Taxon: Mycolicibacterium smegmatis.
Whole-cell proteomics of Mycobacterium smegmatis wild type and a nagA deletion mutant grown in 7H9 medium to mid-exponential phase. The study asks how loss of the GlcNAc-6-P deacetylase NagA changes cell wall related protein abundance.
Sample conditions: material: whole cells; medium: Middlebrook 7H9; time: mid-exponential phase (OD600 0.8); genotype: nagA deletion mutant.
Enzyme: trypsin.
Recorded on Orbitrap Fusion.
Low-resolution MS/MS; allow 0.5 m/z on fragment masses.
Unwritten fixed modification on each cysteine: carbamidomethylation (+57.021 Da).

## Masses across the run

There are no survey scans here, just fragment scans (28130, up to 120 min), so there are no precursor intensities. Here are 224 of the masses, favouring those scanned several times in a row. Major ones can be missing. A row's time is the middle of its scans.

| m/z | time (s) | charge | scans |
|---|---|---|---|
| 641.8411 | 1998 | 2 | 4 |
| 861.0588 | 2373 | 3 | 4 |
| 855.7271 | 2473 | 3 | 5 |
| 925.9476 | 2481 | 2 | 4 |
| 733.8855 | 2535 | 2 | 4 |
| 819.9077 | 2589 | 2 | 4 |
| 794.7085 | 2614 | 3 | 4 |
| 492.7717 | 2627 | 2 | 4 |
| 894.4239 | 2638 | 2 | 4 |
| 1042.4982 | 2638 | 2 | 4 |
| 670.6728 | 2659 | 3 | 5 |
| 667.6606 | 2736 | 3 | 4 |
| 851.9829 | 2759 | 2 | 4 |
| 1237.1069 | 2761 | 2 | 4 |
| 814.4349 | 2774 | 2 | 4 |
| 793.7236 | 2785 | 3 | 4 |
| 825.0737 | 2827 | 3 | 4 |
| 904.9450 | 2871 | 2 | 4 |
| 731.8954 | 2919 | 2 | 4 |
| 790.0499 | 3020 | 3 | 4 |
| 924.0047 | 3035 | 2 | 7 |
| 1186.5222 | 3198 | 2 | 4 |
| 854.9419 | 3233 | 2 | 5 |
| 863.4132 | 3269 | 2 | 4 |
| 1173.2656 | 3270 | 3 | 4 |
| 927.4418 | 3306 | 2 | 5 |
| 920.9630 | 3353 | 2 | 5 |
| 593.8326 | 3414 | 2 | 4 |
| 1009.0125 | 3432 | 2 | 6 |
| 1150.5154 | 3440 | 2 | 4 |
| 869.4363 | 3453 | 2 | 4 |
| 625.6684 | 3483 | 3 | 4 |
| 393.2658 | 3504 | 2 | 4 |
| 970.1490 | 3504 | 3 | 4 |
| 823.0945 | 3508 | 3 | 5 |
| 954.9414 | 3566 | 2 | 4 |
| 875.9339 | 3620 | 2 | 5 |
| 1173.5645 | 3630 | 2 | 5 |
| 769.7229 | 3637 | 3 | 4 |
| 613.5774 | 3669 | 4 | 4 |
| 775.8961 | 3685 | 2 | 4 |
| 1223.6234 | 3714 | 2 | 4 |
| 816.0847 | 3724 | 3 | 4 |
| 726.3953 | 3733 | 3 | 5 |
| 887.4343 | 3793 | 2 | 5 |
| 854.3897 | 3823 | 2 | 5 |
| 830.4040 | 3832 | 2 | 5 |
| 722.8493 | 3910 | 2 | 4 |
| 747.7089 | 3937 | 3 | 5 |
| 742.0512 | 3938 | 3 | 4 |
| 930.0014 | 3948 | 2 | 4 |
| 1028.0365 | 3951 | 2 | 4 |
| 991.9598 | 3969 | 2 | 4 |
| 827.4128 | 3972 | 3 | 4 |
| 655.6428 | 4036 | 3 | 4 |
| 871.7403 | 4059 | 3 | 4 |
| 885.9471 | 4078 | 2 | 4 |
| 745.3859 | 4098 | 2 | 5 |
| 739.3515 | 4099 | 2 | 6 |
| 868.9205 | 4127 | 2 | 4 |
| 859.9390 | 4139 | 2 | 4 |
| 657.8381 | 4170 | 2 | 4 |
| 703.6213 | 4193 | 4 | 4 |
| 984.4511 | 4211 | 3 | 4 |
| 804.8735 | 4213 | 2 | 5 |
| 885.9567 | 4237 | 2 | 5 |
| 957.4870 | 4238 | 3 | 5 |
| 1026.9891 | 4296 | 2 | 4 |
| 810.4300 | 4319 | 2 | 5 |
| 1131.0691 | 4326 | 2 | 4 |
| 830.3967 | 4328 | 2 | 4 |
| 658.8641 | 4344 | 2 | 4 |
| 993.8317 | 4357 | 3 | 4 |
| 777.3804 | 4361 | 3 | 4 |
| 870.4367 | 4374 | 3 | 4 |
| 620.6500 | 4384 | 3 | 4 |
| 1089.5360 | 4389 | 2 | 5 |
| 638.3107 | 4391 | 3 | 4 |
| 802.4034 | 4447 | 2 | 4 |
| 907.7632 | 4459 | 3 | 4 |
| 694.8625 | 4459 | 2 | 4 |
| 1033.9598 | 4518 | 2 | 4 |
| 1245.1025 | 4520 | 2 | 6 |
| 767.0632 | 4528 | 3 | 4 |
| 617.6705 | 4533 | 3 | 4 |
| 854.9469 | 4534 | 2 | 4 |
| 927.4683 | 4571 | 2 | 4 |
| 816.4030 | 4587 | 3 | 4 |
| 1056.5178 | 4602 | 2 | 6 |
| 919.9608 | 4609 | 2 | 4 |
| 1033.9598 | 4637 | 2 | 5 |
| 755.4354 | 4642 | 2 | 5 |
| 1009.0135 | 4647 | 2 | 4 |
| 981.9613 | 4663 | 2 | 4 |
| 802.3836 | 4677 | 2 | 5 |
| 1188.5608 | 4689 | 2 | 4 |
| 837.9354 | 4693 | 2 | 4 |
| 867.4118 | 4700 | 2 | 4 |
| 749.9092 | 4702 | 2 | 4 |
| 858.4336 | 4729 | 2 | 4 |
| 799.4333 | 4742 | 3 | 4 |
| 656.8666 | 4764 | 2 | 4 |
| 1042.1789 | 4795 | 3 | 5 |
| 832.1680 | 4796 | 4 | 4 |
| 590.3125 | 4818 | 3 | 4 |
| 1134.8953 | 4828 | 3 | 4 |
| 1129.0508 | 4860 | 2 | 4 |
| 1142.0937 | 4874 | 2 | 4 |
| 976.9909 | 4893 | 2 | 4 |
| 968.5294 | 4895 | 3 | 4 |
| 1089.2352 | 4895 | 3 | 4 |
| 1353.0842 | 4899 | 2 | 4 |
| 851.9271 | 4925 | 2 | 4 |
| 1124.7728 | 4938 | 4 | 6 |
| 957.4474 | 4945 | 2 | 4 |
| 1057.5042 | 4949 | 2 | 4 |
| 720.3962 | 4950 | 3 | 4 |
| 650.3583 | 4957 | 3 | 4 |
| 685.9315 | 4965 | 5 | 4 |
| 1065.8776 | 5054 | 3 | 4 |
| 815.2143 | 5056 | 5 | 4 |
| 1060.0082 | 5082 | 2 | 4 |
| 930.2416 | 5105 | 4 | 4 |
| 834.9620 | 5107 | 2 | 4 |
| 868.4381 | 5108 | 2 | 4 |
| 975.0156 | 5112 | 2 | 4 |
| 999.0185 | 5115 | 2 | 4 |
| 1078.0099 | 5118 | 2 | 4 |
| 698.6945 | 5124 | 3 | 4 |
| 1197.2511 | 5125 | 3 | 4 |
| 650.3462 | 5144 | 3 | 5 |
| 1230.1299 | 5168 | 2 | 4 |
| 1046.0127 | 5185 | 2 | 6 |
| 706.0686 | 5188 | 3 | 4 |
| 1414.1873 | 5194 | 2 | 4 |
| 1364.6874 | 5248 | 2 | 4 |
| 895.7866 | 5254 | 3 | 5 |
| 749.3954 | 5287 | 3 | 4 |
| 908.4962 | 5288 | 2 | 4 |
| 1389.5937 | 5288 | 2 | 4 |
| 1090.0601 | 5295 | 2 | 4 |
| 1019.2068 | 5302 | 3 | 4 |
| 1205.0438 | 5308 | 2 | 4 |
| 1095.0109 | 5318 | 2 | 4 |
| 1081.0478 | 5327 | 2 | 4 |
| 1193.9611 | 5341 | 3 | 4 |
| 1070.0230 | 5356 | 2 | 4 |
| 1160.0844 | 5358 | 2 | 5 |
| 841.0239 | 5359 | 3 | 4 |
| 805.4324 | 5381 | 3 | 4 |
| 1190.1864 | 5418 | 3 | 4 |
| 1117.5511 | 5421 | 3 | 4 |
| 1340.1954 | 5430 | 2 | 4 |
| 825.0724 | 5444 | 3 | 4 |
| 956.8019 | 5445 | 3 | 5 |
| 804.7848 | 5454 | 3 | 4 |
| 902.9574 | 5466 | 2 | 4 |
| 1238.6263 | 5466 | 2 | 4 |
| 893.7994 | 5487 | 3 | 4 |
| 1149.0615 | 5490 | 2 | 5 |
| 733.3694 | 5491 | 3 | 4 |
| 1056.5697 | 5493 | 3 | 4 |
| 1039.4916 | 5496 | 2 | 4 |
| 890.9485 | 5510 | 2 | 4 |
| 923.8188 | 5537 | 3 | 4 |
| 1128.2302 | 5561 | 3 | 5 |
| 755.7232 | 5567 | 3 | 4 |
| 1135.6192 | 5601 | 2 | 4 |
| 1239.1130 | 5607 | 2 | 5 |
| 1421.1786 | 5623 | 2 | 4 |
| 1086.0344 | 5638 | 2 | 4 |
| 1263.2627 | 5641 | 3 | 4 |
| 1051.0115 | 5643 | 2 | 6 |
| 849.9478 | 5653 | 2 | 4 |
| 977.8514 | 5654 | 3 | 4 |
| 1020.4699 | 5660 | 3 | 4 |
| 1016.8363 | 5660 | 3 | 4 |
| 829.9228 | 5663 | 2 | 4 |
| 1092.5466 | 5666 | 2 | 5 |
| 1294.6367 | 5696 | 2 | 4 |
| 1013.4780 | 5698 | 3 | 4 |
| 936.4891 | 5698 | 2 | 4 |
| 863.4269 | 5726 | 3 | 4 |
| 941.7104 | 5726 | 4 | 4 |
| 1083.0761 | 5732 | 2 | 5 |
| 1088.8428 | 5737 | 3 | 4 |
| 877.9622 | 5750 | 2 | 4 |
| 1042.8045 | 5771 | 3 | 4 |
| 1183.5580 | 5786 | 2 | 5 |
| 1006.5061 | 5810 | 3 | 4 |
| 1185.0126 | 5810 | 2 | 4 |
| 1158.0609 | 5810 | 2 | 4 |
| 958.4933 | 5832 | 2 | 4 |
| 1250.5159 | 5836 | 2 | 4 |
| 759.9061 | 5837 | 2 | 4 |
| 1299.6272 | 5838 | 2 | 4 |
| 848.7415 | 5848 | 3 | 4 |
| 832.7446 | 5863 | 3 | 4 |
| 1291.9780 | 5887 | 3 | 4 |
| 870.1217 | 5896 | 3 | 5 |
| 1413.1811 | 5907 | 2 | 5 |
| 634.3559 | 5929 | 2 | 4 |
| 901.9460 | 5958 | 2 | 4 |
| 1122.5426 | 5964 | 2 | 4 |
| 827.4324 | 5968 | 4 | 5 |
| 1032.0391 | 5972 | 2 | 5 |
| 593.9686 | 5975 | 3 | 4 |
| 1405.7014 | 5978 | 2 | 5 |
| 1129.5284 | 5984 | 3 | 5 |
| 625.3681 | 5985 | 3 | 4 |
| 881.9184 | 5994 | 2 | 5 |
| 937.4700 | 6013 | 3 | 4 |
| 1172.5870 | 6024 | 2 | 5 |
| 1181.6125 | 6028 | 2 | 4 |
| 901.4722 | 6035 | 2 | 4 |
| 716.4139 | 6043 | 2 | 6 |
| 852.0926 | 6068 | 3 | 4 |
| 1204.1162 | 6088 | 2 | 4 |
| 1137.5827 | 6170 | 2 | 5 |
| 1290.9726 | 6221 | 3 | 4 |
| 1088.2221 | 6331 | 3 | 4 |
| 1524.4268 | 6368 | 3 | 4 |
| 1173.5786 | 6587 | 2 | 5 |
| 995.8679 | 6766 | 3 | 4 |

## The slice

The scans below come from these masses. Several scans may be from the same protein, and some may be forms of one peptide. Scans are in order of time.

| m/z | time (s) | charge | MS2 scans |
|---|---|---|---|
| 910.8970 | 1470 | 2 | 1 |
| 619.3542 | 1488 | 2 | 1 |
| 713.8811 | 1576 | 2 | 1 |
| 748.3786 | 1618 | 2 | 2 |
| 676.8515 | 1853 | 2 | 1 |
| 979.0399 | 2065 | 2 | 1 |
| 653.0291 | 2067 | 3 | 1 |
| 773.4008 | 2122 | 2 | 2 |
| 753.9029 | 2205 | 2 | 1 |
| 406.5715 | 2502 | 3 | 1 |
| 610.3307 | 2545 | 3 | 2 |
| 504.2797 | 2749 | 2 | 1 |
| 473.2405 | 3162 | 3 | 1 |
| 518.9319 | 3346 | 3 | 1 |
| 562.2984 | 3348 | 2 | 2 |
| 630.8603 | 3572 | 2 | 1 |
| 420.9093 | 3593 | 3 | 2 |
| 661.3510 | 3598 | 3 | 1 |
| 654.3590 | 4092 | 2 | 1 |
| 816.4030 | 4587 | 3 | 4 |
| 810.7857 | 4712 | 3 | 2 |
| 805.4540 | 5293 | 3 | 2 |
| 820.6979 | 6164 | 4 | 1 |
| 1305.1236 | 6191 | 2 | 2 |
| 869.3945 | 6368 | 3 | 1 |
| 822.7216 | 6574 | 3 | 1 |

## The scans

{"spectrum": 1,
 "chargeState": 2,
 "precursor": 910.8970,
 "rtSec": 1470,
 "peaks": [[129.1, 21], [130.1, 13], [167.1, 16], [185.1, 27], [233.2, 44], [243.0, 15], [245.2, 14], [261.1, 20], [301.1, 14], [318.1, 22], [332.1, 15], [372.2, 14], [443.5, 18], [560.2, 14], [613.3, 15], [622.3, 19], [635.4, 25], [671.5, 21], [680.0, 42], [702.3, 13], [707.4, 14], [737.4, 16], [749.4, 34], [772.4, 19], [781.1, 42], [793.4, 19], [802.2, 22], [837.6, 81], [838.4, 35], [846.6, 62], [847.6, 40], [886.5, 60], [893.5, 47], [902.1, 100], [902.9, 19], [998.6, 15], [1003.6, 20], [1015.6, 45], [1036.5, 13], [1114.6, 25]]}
Annotation:
* 332.1 = y(3) +NAK
* 635.4 = y(5) +RF
* 749.4 = y(6) +N
* 886.5 = y(7) +H
* 1015.6 = y(8) +E
* 1114.6 = y(9) +V
* 622.3 = y(10) 2+ +E
* 680.0 = y(11) 2+ +D
* 737.4 = y(12) 2+ +D
* 781.1 = y(13) 2+ +S
* 846.6 = y(14) 2+ +M
* 261.1 = b(2) +EM
* 707.4 = b(6)
* 129.1 = y(1)-H2O
* 998.6 = y(8)-NH3
* 613.3 = y(10)-H2O 2+
* 243.0 = b(2)-H2O
* 560.2 = b(5)-H2O
* 233.2 = a(2)
* 902.1 = prec-H2O 2+
Ranking:
1) EMSDDEVEHNRFNAK (prob. 99%)

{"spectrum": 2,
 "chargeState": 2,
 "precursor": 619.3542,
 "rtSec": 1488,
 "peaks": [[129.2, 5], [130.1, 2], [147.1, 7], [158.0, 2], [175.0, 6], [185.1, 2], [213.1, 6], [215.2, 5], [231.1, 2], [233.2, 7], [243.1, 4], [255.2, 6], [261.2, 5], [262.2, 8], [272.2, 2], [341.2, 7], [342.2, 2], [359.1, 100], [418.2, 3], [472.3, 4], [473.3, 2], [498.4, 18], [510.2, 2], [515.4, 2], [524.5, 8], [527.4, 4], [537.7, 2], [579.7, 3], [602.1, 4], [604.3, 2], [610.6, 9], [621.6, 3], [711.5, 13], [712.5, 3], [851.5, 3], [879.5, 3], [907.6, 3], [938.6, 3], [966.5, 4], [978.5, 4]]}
Annotation:
* 175.0 = y(1) +R
* 272.2 = y(2) +P
* 359.1 = y(3) +S
* 515.4 = y(5) +GV
* 711.5 = y(7) +PV
* 498.4 = y(10) 2+ +AGR
* 243.1 = b(2) +LE
* 527.4 = b(5) +AGR
* 879.5 = b(9)
* 966.5 = b(10) +S
* 255.2 = y(2)-NH3
* 341.2 = y(3)-H2O
* 907.6 = y(9)-NH3
* 978.5 = y(10)-NH3
* 215.2 = a(2)
* 851.5 = a(9)
* 938.6 = a(10)
* 610.6 = prec-H2O 2+
* 712.5 = y(7) 13C
Ranking:
1) LEAGRPVGVSPR (prob. 99%)

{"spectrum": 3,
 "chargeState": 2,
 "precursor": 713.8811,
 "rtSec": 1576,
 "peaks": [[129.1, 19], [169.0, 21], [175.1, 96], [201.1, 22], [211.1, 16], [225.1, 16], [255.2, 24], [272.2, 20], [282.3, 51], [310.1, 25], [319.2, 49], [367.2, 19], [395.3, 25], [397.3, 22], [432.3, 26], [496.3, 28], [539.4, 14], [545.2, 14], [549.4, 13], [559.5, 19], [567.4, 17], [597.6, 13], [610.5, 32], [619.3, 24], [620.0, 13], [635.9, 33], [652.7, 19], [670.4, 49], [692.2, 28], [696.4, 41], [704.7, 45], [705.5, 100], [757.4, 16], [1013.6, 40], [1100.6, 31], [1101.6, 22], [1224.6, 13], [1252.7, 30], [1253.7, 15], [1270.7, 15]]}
Annotation:
* 175.1 = y(1) +R
* 670.4 = y(6)
* 559.5 = y(10) 2+
* 310.1 = b(3) +ATH
* 397.3 = b(4) +S
* 757.4 = b(7) +GFR
* 1252.7 = b(12)
* 1013.6 = y(9)-NH3
* 1100.6 = y(10)-NH3
* 282.3 = a(3)
* 1224.6 = a(12)
* 704.7 = prec-H2O 2+
* 1101.6 = y(10)-NH3 13C
* 1253.7 = b(12) 13C
Ranking:
1) ATHSGFRPGVLER (prob. 90%)

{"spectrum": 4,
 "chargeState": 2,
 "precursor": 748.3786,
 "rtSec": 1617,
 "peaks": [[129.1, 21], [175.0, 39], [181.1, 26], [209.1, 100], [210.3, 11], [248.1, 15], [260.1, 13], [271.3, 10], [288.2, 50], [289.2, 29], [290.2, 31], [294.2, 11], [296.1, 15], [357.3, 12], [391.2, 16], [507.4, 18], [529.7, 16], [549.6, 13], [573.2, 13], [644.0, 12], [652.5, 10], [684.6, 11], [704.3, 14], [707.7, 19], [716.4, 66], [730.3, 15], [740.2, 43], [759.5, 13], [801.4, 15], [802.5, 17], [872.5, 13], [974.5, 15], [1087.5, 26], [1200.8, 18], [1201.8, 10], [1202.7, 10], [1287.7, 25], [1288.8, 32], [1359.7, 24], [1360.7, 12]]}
Annotation:
* 175.0 = y(1) +R
* 704.3 = y(6)
* 801.4 = y(7) +P
* 872.5 = y(8) +A
* 1087.5 = y(10) +NT
* 1200.8 = y(11) +I
* 1287.7 = y(12) +S
* 209.1 = b(2) +HA
* 296.1 = b(3) +S
* 573.2 = y(5)-H2O
* 181.1 = a(2)
* 391.2 = y(3) or b(4)-H2O
* 740.2 = prec-NH3 2+
* 1201.8 = y(11) 13C
Ranking:
1) HASINTAPIAESER (prob. 99%)

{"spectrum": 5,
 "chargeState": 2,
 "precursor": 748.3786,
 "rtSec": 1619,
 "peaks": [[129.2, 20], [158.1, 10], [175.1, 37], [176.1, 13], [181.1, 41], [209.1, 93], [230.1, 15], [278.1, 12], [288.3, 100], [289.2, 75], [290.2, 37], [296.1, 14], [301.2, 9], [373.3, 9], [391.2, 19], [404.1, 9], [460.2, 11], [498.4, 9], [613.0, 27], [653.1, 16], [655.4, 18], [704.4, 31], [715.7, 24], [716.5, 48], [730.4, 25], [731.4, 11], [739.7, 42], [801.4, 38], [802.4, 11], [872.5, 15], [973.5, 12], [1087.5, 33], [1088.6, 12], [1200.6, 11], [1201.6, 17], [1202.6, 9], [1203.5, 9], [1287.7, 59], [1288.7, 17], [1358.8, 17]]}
The same precursor as scan 4 and at about the same time. Shared peaks include that scan's b(3), y(1), y(6), y(7), y(8), y(10), y(11) and y(12).
Annotation:
* 175.1 = y(1) +R
* 704.4 = y(6)
* 801.4 = y(7) +P
* 872.5 = y(8) +A
* 973.5 = y(9) +T
* 1087.5 = y(10) +N
* 1200.6 = y(11) +I
* 1287.7 = y(12) +S
* 1358.8 = y(13) +A
* 209.1 = b(2) +HA
* 296.1 = b(3) +S
* 158.1 = y(1)-NH3
* 373.3 = y(3)-H2O
* 278.1 = b(3)-H2O
* 181.1 = a(2)
* 391.2 = y(3) or b(4)-H2O
* 739.7 = prec-H2O 2+
* 802.4 = y(7) 13C
* 1288.7 = y(12) 13C
Ranking:
1) HASINTAPIAESER (prob. 99%)

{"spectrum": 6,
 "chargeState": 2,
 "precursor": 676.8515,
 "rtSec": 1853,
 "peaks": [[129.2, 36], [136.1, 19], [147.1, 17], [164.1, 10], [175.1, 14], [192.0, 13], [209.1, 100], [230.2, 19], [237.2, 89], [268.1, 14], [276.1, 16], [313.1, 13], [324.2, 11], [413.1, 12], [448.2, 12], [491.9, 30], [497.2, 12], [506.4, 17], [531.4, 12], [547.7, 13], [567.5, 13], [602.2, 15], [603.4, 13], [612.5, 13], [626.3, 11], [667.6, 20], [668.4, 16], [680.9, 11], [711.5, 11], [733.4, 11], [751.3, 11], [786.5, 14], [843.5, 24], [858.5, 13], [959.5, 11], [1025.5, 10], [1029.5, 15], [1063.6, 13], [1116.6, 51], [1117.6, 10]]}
Annotation:
* 147.1 = y(1) +K
* 786.5 = y(8)
* 843.5 = y(9) +G
* 1029.5 = y(10) +W
* 1116.6 = y(11) +S
* 237.2 = b(2) +HV
* 324.2 = b(3) +S
* 751.3 = b(7)
* 129.2 = y(1)-H2O
* 506.4 = y(10)-H2O 2+
* 733.4 = b(7)-H2O
* 209.1 = a(2)
* 1117.6 = y(11) 13C
Ranking:
1) HVSWGPSPSTVAK (prob. 99%)

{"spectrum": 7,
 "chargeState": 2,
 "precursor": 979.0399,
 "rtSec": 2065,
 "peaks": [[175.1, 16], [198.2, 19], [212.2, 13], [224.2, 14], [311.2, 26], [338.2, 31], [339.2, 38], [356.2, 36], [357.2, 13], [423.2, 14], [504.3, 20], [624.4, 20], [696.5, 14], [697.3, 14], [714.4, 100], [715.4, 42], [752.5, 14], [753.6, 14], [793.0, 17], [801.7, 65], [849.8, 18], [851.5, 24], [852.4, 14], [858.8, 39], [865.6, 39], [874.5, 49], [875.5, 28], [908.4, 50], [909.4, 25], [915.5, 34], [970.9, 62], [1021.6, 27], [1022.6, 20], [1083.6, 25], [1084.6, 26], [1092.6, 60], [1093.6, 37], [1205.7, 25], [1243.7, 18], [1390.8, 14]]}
Annotation:
* 175.1 = y(1) +R
* 504.3 = y(6)
* 714.4 = y(8) +PL
* 851.5 = y(9) +H
* 908.4 = y(10) +G
* 1021.6 = y(11) +L
* 1092.6 = y(12) +A
* 1205.7 = y(13) +I
* 1390.8 = y(16) +GGA
* 801.7 = y(18) 2+ +PN
* 858.8 = y(19) 2+ +N
* 915.5 = y(20) 2+ +L
* 356.2 = b(3) +KLN
* 624.4 = b(6) +PNG
* 752.5 = b(8) +GA
* 865.6 = b(9) +I
* 1243.7 = b(13)
* 224.2 = b(2)-H2O
* 338.2 = b(3)-H2O
* 339.2 = b(3)-NH3
* 715.4 = y(8) 13C
* 852.4 = y(9) 13C
* 909.4 = y(10) 13C
* 1022.6 = y(11) 13C
* 1093.6 = y(12) 13C
Ranking:
1) KLNPNGGAIALGHPLGGSGAR (prob. 99%)

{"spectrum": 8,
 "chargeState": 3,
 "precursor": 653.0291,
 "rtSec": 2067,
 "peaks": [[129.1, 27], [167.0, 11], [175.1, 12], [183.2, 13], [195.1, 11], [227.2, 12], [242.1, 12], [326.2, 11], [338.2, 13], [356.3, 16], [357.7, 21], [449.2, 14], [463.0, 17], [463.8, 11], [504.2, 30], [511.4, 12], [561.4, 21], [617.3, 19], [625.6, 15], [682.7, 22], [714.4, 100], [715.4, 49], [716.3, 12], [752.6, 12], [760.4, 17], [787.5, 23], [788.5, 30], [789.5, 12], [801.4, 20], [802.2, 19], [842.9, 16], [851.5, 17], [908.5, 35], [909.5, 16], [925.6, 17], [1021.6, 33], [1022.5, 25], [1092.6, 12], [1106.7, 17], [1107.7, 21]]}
The same neutral mass as scan 7, in a different charge state and at about the same time. The peaks in common include that scan's y(1), y(6), y(8), y(9), y(10), y(11), y(12) and y(18) 2+.
Annotation:
* 175.1 = y(1) +R
* 504.2 = y(6)
* 617.3 = y(7) +L
* 714.4 = y(8) +P
* 357.7 = y(8) 2+
* 851.5 = y(9) +H
* 908.5 = y(10) +G
* 1021.6 = y(11) +L
* 511.4 = y(11) 2+
* 1092.6 = y(12) +A
* 801.4 = y(18) 2+
* 242.1 = b(2) +KL
* 356.3 = b(3) +N
* 227.2 = b(4) 2+ +P
* 1106.7 = b(12)
* 338.2 = b(3)-H2O
* 715.4 = y(8) 13C
* 909.5 = y(10) 13C
* 1022.5 = y(11) 13C
Ranking:
1) KLNPNGGAIALGHPLGGSGAR (prob. 99%)

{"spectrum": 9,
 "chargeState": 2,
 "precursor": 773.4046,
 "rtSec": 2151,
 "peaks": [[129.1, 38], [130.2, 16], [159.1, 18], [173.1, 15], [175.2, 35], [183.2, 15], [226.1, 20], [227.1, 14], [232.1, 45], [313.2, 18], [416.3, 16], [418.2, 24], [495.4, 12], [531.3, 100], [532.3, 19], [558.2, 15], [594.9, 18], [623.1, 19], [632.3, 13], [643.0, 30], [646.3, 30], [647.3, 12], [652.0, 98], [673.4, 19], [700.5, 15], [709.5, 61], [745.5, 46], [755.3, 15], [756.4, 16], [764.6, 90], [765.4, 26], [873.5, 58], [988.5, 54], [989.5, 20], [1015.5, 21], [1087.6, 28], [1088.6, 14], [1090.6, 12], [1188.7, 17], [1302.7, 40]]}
Annotation:
* 175.2 = y(1) +R
* 232.1 = y(2) +G
* 418.2 = y(3) +W
* 531.3 = y(4) +I
* 646.3 = y(5) +D
* 745.5 = y(6) +V
* 873.5 = y(7) +K
* 988.5 = y(8) +D
* 1087.6 = y(9) +V
* 1188.7 = y(10) +T
* 594.9 = y(10) 2+
* 1302.7 = y(12) +GG
* 652.0 = y(12) 2+
* 709.5 = y(13) 2+ +D
* 558.2 = b(6)
* 673.4 = b(7) +D
* 1015.5 = b(10) +KVD
* 643.0 = y(12)-H2O 2+
* 700.5 = y(13)-H2O 2+
* 226.1 = b(2)-H2O
* 764.6 = prec-H2O 2+
* 159.1 = Imm-W
* 532.3 = y(4) 13C
* 647.3 = y(5) 13C
* 989.5 = y(8) 13C
* 1088.6 = y(9) 13C
Ranking:
1) KDGGTVDKVDIWGR (prob. 99%)

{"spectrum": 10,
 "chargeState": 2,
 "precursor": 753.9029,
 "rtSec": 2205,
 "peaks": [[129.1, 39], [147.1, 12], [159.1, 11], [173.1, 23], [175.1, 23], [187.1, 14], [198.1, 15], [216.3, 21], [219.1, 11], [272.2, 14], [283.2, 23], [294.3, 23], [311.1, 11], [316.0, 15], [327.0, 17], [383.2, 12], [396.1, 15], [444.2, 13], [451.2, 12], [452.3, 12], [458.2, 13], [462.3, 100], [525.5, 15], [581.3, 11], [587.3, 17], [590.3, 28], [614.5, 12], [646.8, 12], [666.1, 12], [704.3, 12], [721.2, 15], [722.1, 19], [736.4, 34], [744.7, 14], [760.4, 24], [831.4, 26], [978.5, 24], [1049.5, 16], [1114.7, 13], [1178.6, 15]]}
Annotation:
* 147.1 = y(1) +K
* 462.3 = y(4) +PAF
* 590.3 = y(5) +K
* 760.4 = y(7) +GI
* 831.4 = y(8) +A
* 978.5 = y(9) +M(+15.99)
* 1049.5 = y(10) +A
* 525.5 = y(10) 2+
* 1178.6 = y(11) +E
* 646.8 = y(12) 2+ +I
* 458.2 = b(5)
* 129.1 = y(1)-H2O
* 444.2 = y(4)-H2O
* 198.1 = b(3)-H2O
* 311.1 = b(4)-H2O
* 744.7 = prec-H2O 2+
Ranking:
1) GGTIEAM(+15.99)AGIKPAFK (prob. 99%)

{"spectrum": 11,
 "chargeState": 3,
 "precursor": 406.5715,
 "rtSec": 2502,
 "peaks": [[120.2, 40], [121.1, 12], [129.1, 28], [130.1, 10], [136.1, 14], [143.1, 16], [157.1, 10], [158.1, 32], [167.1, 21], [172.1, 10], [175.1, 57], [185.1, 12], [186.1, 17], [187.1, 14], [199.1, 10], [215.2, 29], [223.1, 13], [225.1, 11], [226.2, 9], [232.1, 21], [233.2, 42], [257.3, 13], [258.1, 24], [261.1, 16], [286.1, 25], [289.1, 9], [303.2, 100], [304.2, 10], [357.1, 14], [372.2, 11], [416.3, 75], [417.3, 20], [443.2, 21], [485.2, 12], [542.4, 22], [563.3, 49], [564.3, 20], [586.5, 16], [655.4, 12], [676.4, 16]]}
Annotation:
* 175.1 = y(1) +R
* 232.1 = y(2) +G
* 303.2 = y(3) +A
* 416.3 = y(4) +I
* 563.3 = y(5) +F
* 676.4 = y(6) +L
* 186.1 = b(2) +GK
* 372.2 = b(4) +GE
* 443.2 = b(5) +A
* 542.4 = b(6) +V
* 655.4 = b(7) +L
* 157.1 = y(1)-H2O
* 286.1 = y(3)-NH3
* 158.1 = a(2)
* 215.2 = a(3)
* 120.2 = Imm-F
* 417.3 = y(4) 13C
* 564.3 = y(5) 13C
Ranking:
1) GKGEAVLFIAGR (prob. 99%)

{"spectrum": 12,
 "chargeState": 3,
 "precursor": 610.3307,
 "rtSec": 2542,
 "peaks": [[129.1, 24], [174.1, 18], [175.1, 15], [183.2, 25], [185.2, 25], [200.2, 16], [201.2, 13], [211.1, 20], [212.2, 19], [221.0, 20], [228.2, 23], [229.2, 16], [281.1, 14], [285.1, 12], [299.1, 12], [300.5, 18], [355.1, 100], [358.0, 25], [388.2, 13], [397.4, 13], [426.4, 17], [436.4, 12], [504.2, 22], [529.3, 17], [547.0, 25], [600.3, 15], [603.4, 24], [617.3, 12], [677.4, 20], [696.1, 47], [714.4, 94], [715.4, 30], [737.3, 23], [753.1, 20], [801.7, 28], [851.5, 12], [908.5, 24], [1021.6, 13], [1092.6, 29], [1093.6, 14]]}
Against scan 7, this peptide measures about 128.09 Da lighter. The peaks in common include that scan's y(1), y(6), y(8), y(9), y(10), y(11), y(12) and y(18) 2+. Moved by the same mass: scan 7's b(3) to 228.2 (b(2) here), b(9) to 737.3 (b(8) here).
Annotation:
* 175.1 = y(1) +R
* 504.2 = y(6)
* 617.3 = y(7) +L
* 714.4 = y(8) +P
* 358.0 = y(8) 2+
* 851.5 = y(9) +H
* 908.5 = y(10) +G
* 1021.6 = y(11) +L
* 1092.6 = y(12) +A
* 547.0 = y(12) 2+
* 603.4 = y(13) 2+ +I
* 696.1 = y(16) 2+ +GGA
* 753.1 = y(17) 2+ +N
* 801.7 = y(18) 2+ +P
* 228.2 = b(2) +LN
* 737.3 = b(8)
* 600.3 = y(7)-NH3
* 211.1 = b(2)-NH3
* 200.2 = a(2)
* 426.4 = y(9) 2+ or y(14) 3+
* 715.4 = y(8) 13C
* 1093.6 = y(12) 13C
Ranking:
1) LNPNGGAIALGHPLGGSGAR (prob. 99%)

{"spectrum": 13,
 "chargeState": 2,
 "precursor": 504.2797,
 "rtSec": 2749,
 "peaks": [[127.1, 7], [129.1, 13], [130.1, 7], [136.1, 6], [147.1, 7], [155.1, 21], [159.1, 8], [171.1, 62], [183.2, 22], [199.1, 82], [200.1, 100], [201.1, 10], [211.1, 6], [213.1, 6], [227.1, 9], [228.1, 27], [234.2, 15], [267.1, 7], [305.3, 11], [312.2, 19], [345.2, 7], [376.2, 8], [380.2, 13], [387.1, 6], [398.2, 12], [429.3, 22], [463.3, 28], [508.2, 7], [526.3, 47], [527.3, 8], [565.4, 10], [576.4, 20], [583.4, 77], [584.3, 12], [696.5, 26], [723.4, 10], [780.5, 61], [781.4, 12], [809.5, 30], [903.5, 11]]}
Annotation:
* 147.1 = y(1) +K
* 234.2 = y(2) +S
* 305.3 = y(3) +A
* 376.2 = y(4) +A
* 463.3 = y(5) +S
* 576.4 = y(6) +I
* 723.4 = y(7) +F
* 780.5 = y(8) +G
* 228.1 = b(2) +NL
* 129.1 = y(1)-H2O
* 211.1 = b(2)-NH3
* 267.1 = b(3)-H2O
* 200.1 = a(2)
* 781.4 = y(8) 13C
Ranking:
1) NLGFISAASK (prob. 99%)

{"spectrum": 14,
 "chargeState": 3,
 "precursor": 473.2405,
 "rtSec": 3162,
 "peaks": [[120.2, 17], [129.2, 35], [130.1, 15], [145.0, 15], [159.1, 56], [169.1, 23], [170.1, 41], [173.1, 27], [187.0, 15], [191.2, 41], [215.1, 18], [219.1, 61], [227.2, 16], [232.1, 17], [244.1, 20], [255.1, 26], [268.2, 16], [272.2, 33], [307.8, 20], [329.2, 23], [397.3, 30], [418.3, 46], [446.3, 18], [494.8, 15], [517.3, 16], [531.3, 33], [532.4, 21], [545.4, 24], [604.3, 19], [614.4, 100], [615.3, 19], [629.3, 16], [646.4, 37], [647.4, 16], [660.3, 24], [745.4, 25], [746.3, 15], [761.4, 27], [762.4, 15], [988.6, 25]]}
Against scan 9, the neutral mass is about 128.09 Da lighter. Recurring here: scan 9's y(2), y(3), y(4), y(5), y(6) and y(8). Shifted by that mass: scan 9's b(7) to 545.4 (b(6) here).
Annotation:
* 232.1 = y(2) +GR
* 418.3 = y(3) +W
* 531.3 = y(4) +I
* 646.4 = y(5) +D
* 745.4 = y(6) +V
* 988.6 = y(8) +DK
* 494.8 = y(8) 2+
* 397.3 = y(10) 3+ +TV
* 173.1 = b(2) +DG
* 545.4 = b(6)
* 215.1 = y(2)-NH3
* 629.3 = y(5)-NH3
* 145.0 = a(2)
* 159.1 = Imm-W
* 647.4 = y(5) 13C
* 746.3 = y(6) 13C
Ranking:
1) DGGTVDKVDIWGR (prob. 99%)

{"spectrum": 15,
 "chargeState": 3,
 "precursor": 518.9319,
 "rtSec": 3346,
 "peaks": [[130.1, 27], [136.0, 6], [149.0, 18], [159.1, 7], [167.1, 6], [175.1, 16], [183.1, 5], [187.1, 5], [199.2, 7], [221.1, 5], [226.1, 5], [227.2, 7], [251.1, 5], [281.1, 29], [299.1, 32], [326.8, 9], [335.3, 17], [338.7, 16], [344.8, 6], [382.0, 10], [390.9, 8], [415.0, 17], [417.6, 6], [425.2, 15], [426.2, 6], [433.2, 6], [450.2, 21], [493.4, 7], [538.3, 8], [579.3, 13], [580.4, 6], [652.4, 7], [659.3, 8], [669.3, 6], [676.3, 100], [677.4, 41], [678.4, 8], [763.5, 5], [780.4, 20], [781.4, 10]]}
Annotation:
* 175.1 = y(1) +R
* 450.2 = y(3) +FQ
* 579.3 = y(4) +E
* 676.3 = y(5) +P
* 338.7 = y(5) 2+
* 425.2 = b(3) +TWH
* 538.3 = b(4) +L
* 652.4 = b(5) +N
* 326.8 = b(5) 2+
* 780.4 = b(6) +Q
* 390.9 = b(6) 2+
* 433.2 = y(3)-NH3
* 659.3 = y(5)-NH3
* 159.1 = Imm-W
* 426.2 = b(3) 13C
* 580.4 = y(4) 13C
* 677.4 = y(5) 13C
* 781.4 = b(6) 13C
Ranking:
1) TWHLNQVPEFQR (prob. 99%)

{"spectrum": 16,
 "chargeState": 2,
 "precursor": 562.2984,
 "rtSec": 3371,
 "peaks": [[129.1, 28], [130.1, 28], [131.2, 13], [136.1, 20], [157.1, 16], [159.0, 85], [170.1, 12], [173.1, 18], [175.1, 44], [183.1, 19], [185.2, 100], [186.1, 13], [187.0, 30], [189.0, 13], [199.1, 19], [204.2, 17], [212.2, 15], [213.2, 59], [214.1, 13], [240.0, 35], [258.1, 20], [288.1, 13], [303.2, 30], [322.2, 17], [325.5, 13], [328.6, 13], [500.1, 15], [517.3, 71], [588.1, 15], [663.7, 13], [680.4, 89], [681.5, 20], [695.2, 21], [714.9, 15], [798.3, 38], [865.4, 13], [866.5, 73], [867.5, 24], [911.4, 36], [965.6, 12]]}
Annotation:
* 175.1 = y(1) +R
* 288.1 = y(2) +L
* 517.3 = y(5) +GAT
* 680.4 = y(6) +Y
* 866.5 = y(7) +W
* 965.6 = y(8) +V
* 258.1 = b(3) +ASV
* 157.1 = y(1)-H2O
* 136.1 = Imm-Y
* 681.5 = y(6) 13C
* 867.5 = y(7) 13C
Ranking:
1) ASVWYGATLR (prob. 99%)

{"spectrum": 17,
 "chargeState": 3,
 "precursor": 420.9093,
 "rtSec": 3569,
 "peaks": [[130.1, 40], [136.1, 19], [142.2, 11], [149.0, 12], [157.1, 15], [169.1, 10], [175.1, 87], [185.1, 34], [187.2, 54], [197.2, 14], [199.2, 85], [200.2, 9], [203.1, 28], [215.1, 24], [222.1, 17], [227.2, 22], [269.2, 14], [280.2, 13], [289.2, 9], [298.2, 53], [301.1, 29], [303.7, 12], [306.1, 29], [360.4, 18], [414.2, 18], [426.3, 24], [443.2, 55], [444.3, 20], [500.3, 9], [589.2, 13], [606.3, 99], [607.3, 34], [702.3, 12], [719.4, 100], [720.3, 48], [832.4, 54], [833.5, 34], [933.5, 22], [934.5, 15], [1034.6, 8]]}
Annotation:
* 175.1 = y(1) +R
* 306.1 = y(2) +M
* 443.2 = y(3) +H
* 222.1 = y(3) 2+
* 606.3 = y(4) +Y
* 303.7 = y(4) 2+
* 719.4 = y(5) +L
* 360.4 = y(5) 2+
* 832.4 = y(6) +L
* 933.5 = y(7) +T
* 1034.6 = y(8) +T
* 227.2 = b(2) +IL
* 215.1 = b(4) 2+ +TT
* 157.1 = y(1)-H2O
* 289.2 = y(2)-NH3
* 426.3 = y(3)-NH3
* 589.2 = y(4)-NH3
* 702.3 = y(5)-NH3
* 199.2 = a(2)
* 136.1 = Imm-Y
* 444.3 = y(3) 13C
* 607.3 = y(4) 13C
* 720.3 = y(5) 13C
* 833.5 = y(6) 13C
* 934.5 = y(7) 13C
Ranking:
1) ILTTLLYHMR (prob. 99%)

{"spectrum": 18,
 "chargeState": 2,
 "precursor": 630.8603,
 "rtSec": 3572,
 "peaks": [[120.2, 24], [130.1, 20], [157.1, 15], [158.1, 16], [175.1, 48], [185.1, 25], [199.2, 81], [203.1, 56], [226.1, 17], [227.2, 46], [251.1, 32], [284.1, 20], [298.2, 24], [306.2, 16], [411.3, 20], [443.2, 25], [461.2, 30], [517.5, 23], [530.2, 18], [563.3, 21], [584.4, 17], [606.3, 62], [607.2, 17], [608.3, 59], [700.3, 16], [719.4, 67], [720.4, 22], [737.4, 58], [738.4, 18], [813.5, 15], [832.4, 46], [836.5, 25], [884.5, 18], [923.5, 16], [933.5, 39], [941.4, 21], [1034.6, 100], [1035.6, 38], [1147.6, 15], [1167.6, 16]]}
Same neutral mass as scan 17, at another charge and at about the same time. The peaks in common include that scan's y(1), y(2), y(3), y(4), y(5), y(6), y(7) and y(8).
Annotation:
* 175.1 = y(1) +R
* 306.2 = y(2) +M
* 443.2 = y(3) +H
* 606.3 = y(4) +Y
* 719.4 = y(5) +L
* 832.4 = y(6) +L
* 933.5 = y(7) +T
* 1034.6 = y(8) +T
* 1147.6 = y(9) +L
* 227.2 = b(2) +IL
* 157.1 = y(1)-H2O
* 158.1 = y(1)-NH3
* 411.3 = b(4)-H2O
* 199.2 = a(2)
* 607.2 = y(4) 13C
* 720.4 = y(5) 13C
* 1035.6 = y(8) 13C
Ranking:
1) ILTTLLYHMR (prob. 99%)

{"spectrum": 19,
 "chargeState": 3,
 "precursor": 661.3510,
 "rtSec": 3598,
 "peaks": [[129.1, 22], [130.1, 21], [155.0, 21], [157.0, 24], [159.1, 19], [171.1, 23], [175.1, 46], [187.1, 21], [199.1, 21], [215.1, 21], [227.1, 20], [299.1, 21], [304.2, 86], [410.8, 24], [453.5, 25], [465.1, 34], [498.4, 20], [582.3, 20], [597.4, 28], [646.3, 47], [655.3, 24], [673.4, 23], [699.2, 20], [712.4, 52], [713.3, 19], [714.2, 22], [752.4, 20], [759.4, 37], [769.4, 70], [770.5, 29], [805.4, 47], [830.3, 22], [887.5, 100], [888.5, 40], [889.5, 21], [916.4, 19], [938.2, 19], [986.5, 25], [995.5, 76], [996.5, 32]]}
Annotation:
* 175.1 = y(1) +R
* 304.2 = y(2) +E
* 646.3 = y(5) +QVD
* 759.4 = y(6) +L
* 887.5 = y(8) +GA
* 986.5 = y(9) +V
* 597.4 = b(5)
* 299.1 = b(5) 2+
* 712.4 = b(6) +D
* 769.4 = b(7) +G
* 995.5 = b(9) +PE
* 498.4 = b(9) 2+
* 752.4 = b(7)-NH3
* 129.1 = a(1) or b(2) 2+
* 830.3 = y(7) or b(16)-H2O 2+
* 655.3 = prec-H2O 3+
* 713.3 = b(6) 13C
* 770.5 = b(7) 13C
* 888.5 = y(8) 13C
* 996.5 = b(9) 13C
Ranking:
1) RVVELDGPEVGALQVDER picked at isotope +1 (prob. 90%)

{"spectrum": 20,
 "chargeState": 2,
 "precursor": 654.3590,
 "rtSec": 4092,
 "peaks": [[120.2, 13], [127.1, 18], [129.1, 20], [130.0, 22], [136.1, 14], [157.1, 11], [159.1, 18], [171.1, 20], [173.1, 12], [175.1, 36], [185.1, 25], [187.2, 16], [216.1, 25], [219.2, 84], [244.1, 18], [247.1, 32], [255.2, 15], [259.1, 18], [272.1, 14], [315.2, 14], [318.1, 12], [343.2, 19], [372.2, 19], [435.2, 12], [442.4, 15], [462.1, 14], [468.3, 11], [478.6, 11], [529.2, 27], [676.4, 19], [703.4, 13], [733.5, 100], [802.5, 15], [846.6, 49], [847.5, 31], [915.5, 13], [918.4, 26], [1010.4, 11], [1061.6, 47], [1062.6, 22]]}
Annotation:
* 175.1 = y(1) +R
* 272.1 = y(2) +P
* 343.2 = y(3) +A
* 442.4 = y(4) +V
* 529.2 = y(5) +S
* 676.4 = y(6) +F
* 733.5 = y(7) +G
* 846.6 = y(8) +L
* 1061.6 = y(10) +SQ
* 247.1 = b(2) +FV
* 462.1 = b(4) +SQ
* 157.1 = y(1)-H2O
* 255.2 = y(2)-NH3
* 219.2 = a(2)
* 847.5 = y(8) 13C
* 1062.6 = y(10) 13C
Ranking:
1) FVSQLGFSVAPR (prob. 99%)

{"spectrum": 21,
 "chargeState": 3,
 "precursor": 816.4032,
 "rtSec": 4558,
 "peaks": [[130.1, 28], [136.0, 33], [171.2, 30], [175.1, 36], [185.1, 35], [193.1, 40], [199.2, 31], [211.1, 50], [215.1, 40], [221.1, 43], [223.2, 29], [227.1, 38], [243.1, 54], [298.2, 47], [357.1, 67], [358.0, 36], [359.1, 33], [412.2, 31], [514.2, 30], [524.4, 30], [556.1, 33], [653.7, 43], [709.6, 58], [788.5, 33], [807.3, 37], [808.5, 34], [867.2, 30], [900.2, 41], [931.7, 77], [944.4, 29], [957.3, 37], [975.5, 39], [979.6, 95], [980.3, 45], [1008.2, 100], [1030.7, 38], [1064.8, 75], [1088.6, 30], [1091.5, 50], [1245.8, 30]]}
Annotation:
* 175.1 = y(1) +R
* 931.7 = y(7)
* 709.6 = y(11) 2+
* 867.2 = y(14) 2+ +AED
* 979.6 = y(16) 2+ +PQ
* 653.7 = y(16) 3+
* 1008.2 = y(17) 2+ +G
* 1064.8 = y(18) 2+ +L
* 221.1 = b(2) +GY
* 1030.7 = b(10)
* 193.1 = a(2)
* 136.0 = Imm-Y
Ranking:
1) GYVLGPQAEDNVWSLTQEERR (prob. 90%)

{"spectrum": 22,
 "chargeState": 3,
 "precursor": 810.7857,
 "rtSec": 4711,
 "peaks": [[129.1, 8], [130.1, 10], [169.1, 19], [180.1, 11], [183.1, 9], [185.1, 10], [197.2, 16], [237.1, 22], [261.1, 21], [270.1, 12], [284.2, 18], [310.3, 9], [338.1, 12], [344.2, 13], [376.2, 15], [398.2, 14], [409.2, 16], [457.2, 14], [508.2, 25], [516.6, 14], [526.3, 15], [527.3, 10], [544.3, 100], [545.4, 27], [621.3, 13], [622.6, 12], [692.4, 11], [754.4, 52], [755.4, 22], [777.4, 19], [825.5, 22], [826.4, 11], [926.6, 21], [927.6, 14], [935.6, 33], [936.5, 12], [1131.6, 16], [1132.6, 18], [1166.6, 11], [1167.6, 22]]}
Annotation:
* 376.2 = y(3) +TQK
* 544.3 = y(5) +PA
* 754.4 = y(7) +PI
* 825.5 = y(8) +A
* 926.6 = y(9) +T
* 1166.6 = y(23) 2+
* 237.1 = b(2) +VH
* 338.1 = b(3) +T
* 409.2 = b(4) +A
* 621.3 = b(6) +VL
* 692.4 = b(7) +A
* 935.6 = b(10) +GAD
* 1131.6 = b(12) +PV
* 129.1 = y(1)-H2O
* 130.1 = y(1)-NH3
* 526.3 = y(5)-H2O
* 545.4 = y(5) 13C
* 755.4 = y(7) 13C
* 826.4 = y(8) 13C
* 927.6 = y(9) 13C
* 936.5 = b(10) 13C
Ranking:
1) VHTAVLAGADPVIM(+15.99)LTAPIPATQK (prob. 99%)

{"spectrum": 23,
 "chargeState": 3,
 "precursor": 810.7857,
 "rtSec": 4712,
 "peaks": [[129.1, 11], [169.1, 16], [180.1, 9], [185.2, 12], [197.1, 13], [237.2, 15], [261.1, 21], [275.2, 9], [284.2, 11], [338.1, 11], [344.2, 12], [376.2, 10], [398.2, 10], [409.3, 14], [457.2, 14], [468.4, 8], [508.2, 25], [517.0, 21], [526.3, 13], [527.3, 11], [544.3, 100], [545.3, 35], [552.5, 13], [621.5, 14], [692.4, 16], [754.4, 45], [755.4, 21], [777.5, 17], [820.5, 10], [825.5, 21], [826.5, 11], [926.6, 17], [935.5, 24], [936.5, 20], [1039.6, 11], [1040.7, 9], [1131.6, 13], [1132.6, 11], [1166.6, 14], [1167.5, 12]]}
Same precursor as scan 22 and at about the same time. Shared peaks include that scan's b(10), b(12), y(3), y(5), y(7), y(8), y(9) and y(23) 2+.
Annotation:
* 275.2 = y(2) +QK
* 376.2 = y(3) +T
* 544.3 = y(5) +PA
* 754.4 = y(7) +PI
* 825.5 = y(8) +A
* 926.6 = y(9) +T
* 1039.6 = y(10) +L
* 1166.6 = y(23) 2+
* 237.2 = b(2) +VH
* 338.1 = b(3) +T
* 409.3 = b(4) +A
* 621.5 = b(6) +VL
* 692.4 = b(7) +A
* 820.5 = b(9) +GA
* 935.5 = b(10) +D
* 468.4 = b(10) 2+
* 517.0 = b(11) 2+ +P
* 1131.6 = b(12) +V
* 129.1 = y(1)-H2O
* 526.3 = y(5)-H2O
* 545.3 = y(5) 13C
* 755.4 = y(7) 13C
* 826.5 = y(8) 13C
* 1040.7 = y(10) 13C
* 1132.6 = b(12) 13C
Ranking:
1) VHTAVLAGADPVIM(+15.99)LTAPIPATQK (prob. 99%)

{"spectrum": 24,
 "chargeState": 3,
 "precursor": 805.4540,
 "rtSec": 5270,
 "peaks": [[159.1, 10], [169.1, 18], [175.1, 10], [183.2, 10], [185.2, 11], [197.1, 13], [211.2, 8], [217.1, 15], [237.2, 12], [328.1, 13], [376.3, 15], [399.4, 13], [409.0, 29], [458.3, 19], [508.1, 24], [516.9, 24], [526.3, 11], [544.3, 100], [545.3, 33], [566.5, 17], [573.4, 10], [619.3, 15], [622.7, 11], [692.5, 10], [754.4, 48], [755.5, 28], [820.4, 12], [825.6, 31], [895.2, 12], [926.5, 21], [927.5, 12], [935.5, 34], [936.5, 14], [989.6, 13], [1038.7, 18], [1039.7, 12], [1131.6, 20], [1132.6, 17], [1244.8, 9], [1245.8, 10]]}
Relative to scan 22, this peptide measures about 16.00 Da lighter. Recurring here: that scan's b(2), b(10), b(12), y(3), y(5), y(7), y(8) and y(9).
Annotation:
* 376.3 = y(3) +TQK
* 544.3 = y(5) +PA
* 754.4 = y(7) +PI
* 825.6 = y(8) +A
* 926.5 = y(9) +T
* 237.2 = b(2) +VH
* 508.1 = b(5) +TAV
* 820.4 = b(9)
* 935.5 = b(10) +D
* 516.9 = b(11) 2+ +P
* 1131.6 = b(12) +V
* 566.5 = b(12) 2+
* 1244.8 = b(13) +I
* 622.7 = b(13) 2+
* 526.3 = y(5)-H2O
* 545.3 = y(5) 13C
* 755.5 = y(7) 13C
* 927.5 = y(9) 13C
* 936.5 = b(10) 13C
* 1132.6 = b(12) 13C
Ranking:
1) VHTAVLAGADPVIMLTAPIPATQK (prob. 99%)

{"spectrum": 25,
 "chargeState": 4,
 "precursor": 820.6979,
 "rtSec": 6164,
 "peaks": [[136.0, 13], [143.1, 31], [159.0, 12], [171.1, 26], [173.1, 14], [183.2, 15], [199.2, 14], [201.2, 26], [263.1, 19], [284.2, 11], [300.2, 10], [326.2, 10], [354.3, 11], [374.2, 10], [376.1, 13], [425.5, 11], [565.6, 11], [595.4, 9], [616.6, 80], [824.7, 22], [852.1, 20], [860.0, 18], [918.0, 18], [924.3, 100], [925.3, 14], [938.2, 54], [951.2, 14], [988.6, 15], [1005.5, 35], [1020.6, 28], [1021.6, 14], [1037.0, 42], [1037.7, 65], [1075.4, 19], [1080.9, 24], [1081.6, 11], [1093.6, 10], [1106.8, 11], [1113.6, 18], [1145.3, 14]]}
Annotation:
* 595.4 = y(5)
* 1093.6 = y(11)
* 1037.0 = y(31) 3+
* 173.1 = b(2) +TA
* 924.3 = b(9)
* 824.7 = b(16) 2+
* 860.0 = b(17) 2+ +A
* 938.2 = b(19) 2+ +VG
* 1113.6 = b(23)-H2O 2+
* 136.0 = Imm-Y
* 925.3 = b(9) 13C
Ranking:
1) TALATLDHTRPTIGAQAVGIAQGALDAAIAYTK (prob. 90%)

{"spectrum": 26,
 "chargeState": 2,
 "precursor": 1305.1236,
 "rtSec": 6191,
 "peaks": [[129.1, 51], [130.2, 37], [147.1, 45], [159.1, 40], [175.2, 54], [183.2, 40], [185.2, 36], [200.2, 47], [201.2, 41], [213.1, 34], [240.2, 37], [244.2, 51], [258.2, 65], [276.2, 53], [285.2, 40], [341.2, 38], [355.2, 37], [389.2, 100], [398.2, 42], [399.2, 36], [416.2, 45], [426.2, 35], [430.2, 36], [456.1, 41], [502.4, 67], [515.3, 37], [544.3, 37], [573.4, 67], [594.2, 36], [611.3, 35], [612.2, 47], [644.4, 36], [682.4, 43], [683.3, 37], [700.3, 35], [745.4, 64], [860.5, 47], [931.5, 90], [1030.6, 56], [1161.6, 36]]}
Annotation:
* 147.1 = y(1) +K
* 276.2 = y(2) +E
* 389.2 = y(3) +I
* 502.4 = y(4) +L
* 573.4 = y(5) +A
* 644.4 = y(6) +A
* 745.4 = y(7) +T
* 860.5 = y(8) +D
* 931.5 = y(9) +A
* 1030.6 = y(10) +V
* 1161.6 = y(11) +M
* 285.2 = b(4)
* 515.3 = b(6) +TE
* 700.3 = b(8) +NA
* 611.3 = b(7)-H2O
* 682.4 = b(8)-H2O
* 129.1 = a(2)
Ranking:
1) GVGATENAEGFGTEQMVADTAALIEK (prob. 99%)

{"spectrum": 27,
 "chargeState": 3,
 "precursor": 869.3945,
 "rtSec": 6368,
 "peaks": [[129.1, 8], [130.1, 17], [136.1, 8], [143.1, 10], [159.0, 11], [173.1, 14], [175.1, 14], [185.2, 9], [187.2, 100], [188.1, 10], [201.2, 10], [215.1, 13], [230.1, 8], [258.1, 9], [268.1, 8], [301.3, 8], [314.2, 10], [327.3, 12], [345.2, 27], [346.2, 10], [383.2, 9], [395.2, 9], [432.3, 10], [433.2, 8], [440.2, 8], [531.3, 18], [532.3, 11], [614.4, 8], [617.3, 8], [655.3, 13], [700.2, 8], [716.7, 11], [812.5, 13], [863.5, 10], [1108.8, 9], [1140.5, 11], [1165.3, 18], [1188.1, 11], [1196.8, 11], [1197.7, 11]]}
Annotation:
* 345.2 = y(3) +PTK
* 173.1 = y(3) 2+
* 531.3 = y(4) +W
* 1196.8 = y(19) 2+
* 215.1 = b(2) +TL
* 129.1 = y(1)-H2O
* 130.1 = y(1)-NH3
* 327.3 = y(3)-H2O
* 187.2 = a(2)
* 301.3 = a(3)
* 863.5 = prec-H2O 3+
* 159.0 = Imm-W
Ranking:
1) TLNDDAFVRDWSEM(+15.99)FTMWPTK (prob. 40%)
2) TLNDDAFVRDWSEMFTM(+15.99)WPTK (prob. 20%)
Same sequence; the site is what is uncertain.

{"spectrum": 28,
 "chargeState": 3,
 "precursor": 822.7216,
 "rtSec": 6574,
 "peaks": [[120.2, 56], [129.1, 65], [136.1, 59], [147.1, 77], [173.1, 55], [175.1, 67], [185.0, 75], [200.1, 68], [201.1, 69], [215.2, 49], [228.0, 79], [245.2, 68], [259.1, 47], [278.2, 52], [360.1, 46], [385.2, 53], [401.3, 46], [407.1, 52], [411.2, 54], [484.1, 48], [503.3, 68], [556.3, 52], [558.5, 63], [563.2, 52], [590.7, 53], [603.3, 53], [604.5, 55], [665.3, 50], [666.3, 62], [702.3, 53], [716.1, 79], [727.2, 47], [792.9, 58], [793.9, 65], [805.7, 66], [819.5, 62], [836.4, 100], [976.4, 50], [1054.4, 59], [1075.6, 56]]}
Annotation:
* 147.1 = y(1) +K
* 278.2 = y(2) +M
* 666.3 = y(6)
* 836.4 = b(8)
* 129.1 = y(1)-H2O
* 120.2 = Imm-F
Ranking:
1) QFGTSISDFQAVQFMLADMAMK (prob. 60%)

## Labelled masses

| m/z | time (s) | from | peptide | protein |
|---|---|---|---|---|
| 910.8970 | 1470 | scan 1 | EMSDDEVEHNRFNAK | Siderophore binding protein (A0R2Q0) |
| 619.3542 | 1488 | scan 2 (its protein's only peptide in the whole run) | LEAGRPVGVSPR | Polyketide cyclase / dehydrase and lipid transport (I7GD54) (rests on one peptide) |
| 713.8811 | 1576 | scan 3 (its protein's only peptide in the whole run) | ATHSGFRPGVLER | Hydrolase (A0QWE5) (rests on one peptide) |
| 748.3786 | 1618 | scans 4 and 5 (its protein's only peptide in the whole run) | HASINTAPIAESER | Response regulator receiver domain protein (I7FUF6) (rests on one peptide) |
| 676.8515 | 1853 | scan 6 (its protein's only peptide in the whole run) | HVSWGPSPSTVAK | Acyltransferase papA2 (I7GCT1) (rests on one peptide) |
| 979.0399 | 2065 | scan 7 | KLNPNGGAIALGHPLGGSGAR | Acyl-CoA dehydrogenase (A0R2Q7) |
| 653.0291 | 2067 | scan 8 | KLNPNGGAIALGHPLGGSGAR | Acyl-CoA dehydrogenase (A0R2Q7) |
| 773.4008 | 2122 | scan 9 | KDGGTVDKVDIWGR | rpsF |
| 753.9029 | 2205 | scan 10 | GGTIEAM(+15.99)AGIKPAFK | Acyl-CoA dehydrogenase (A0R2Q7) |
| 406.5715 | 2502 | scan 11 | GKGEAVLFIAGR | Hydrolase, alpha/beta fold family protein (A0QRG4) |
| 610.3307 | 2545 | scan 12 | LNPNGGAIALGHPLGGSGAR | Acyl-CoA dehydrogenase (A0R2Q7) |
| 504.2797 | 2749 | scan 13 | NLGFISAASK | Probable acyl-CoA dehydrogenase fadE25 (A0QTF4) |
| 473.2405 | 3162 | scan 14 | DGGTVDKVDIWGR | rpsF |
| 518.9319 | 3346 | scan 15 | TWHLNQVPEFQR | Hydrolase, alpha/beta fold family protein (A0QRG4) |
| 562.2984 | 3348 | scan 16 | ASVWYGATLR | Siderophore binding protein (A0R2Q0) |
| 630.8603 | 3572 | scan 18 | ILTTLLYHMR | Acyl-CoA dehydrogenase (A0R2Q7) |
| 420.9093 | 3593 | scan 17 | ILTTLLYHMR | Acyl-CoA dehydrogenase (A0R2Q7) |
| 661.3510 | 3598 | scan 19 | RVVELDGPEVGALQVDER picked at isotope +1 | Cell division control protein Cdc48 (A0QQS4) |
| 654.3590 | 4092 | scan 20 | FVSQLGFSVAPR | pcnB |
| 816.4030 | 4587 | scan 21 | GYVLGPQAEDNVWSLTQEERR | glnA |
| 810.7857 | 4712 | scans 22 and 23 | VHTAVLAGADPVIM(+15.99)LTAPIPATQK | Acyl-CoA dehydrogenase (A0R2Q7) |
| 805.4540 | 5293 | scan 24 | VHTAVLAGADPVIMLTAPIPATQK | Acyl-CoA dehydrogenase (A0R2Q7) |
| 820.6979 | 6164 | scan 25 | TALATLDHTRPTIGAQAVGIAQGALDAAIAYTK | Probable acyl-CoA dehydrogenase fadE25 (A0QTF4) |
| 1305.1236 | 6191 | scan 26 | GVGATENAEGFGTEQMVADTAALIEK | Hydrolase, alpha/beta fold family protein (A0QRG4) |
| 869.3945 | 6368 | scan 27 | TLNDDAFVRDWSEM(+15.99)FTMWPTK (only a guess) | Hydrolase, alpha/beta fold family protein (A0QRG4), if the peptide is right |
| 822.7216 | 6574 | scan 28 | QFGTSISDFQAVQFMLADMAMK (uncertain) | Probable acyl-CoA dehydrogenase fadE25 (A0QTF4), if the peptide is right |

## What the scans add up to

- Scans 1 and 16: 2 peptides of Siderophore binding protein (MSMEG_5191, A0R2Q0). These scans cover residues 38-47 and 146-160 of its 173 residues.
- Scans 7, 8, 10, 12, 17, 18, 22, 23 and 24: 5 peptides of Acyl-CoA dehydrogenase (MSMEG_5199, A0R2Q7). These scans cover residues 215-229, 268-291 and 329-359 of its 385 residues.
- Scans 9 and 14: 2 peptides of Small ribosomal subunit protein bS6 (rpsF, A0R7F9). These scans cover residues 26-39 of its 90 residues.
- Scans 11, 15 and 26: 3 peptides of Hydrolase, alpha/beta fold family protein (MSMEG_1108, A0QRG4). These scans cover residues 29-40, 46-57 and 69-94 of its 292 residues. Scan 27 may belong here too.
- Scans 13 and 25: 2 peptides of Probable acyl-CoA dehydrogenase fadE25 (MSMEG_1821, A0QTF4). These scans cover residues 243-275 and 321-330 of its 389 residues. Scan 28 may belong here too.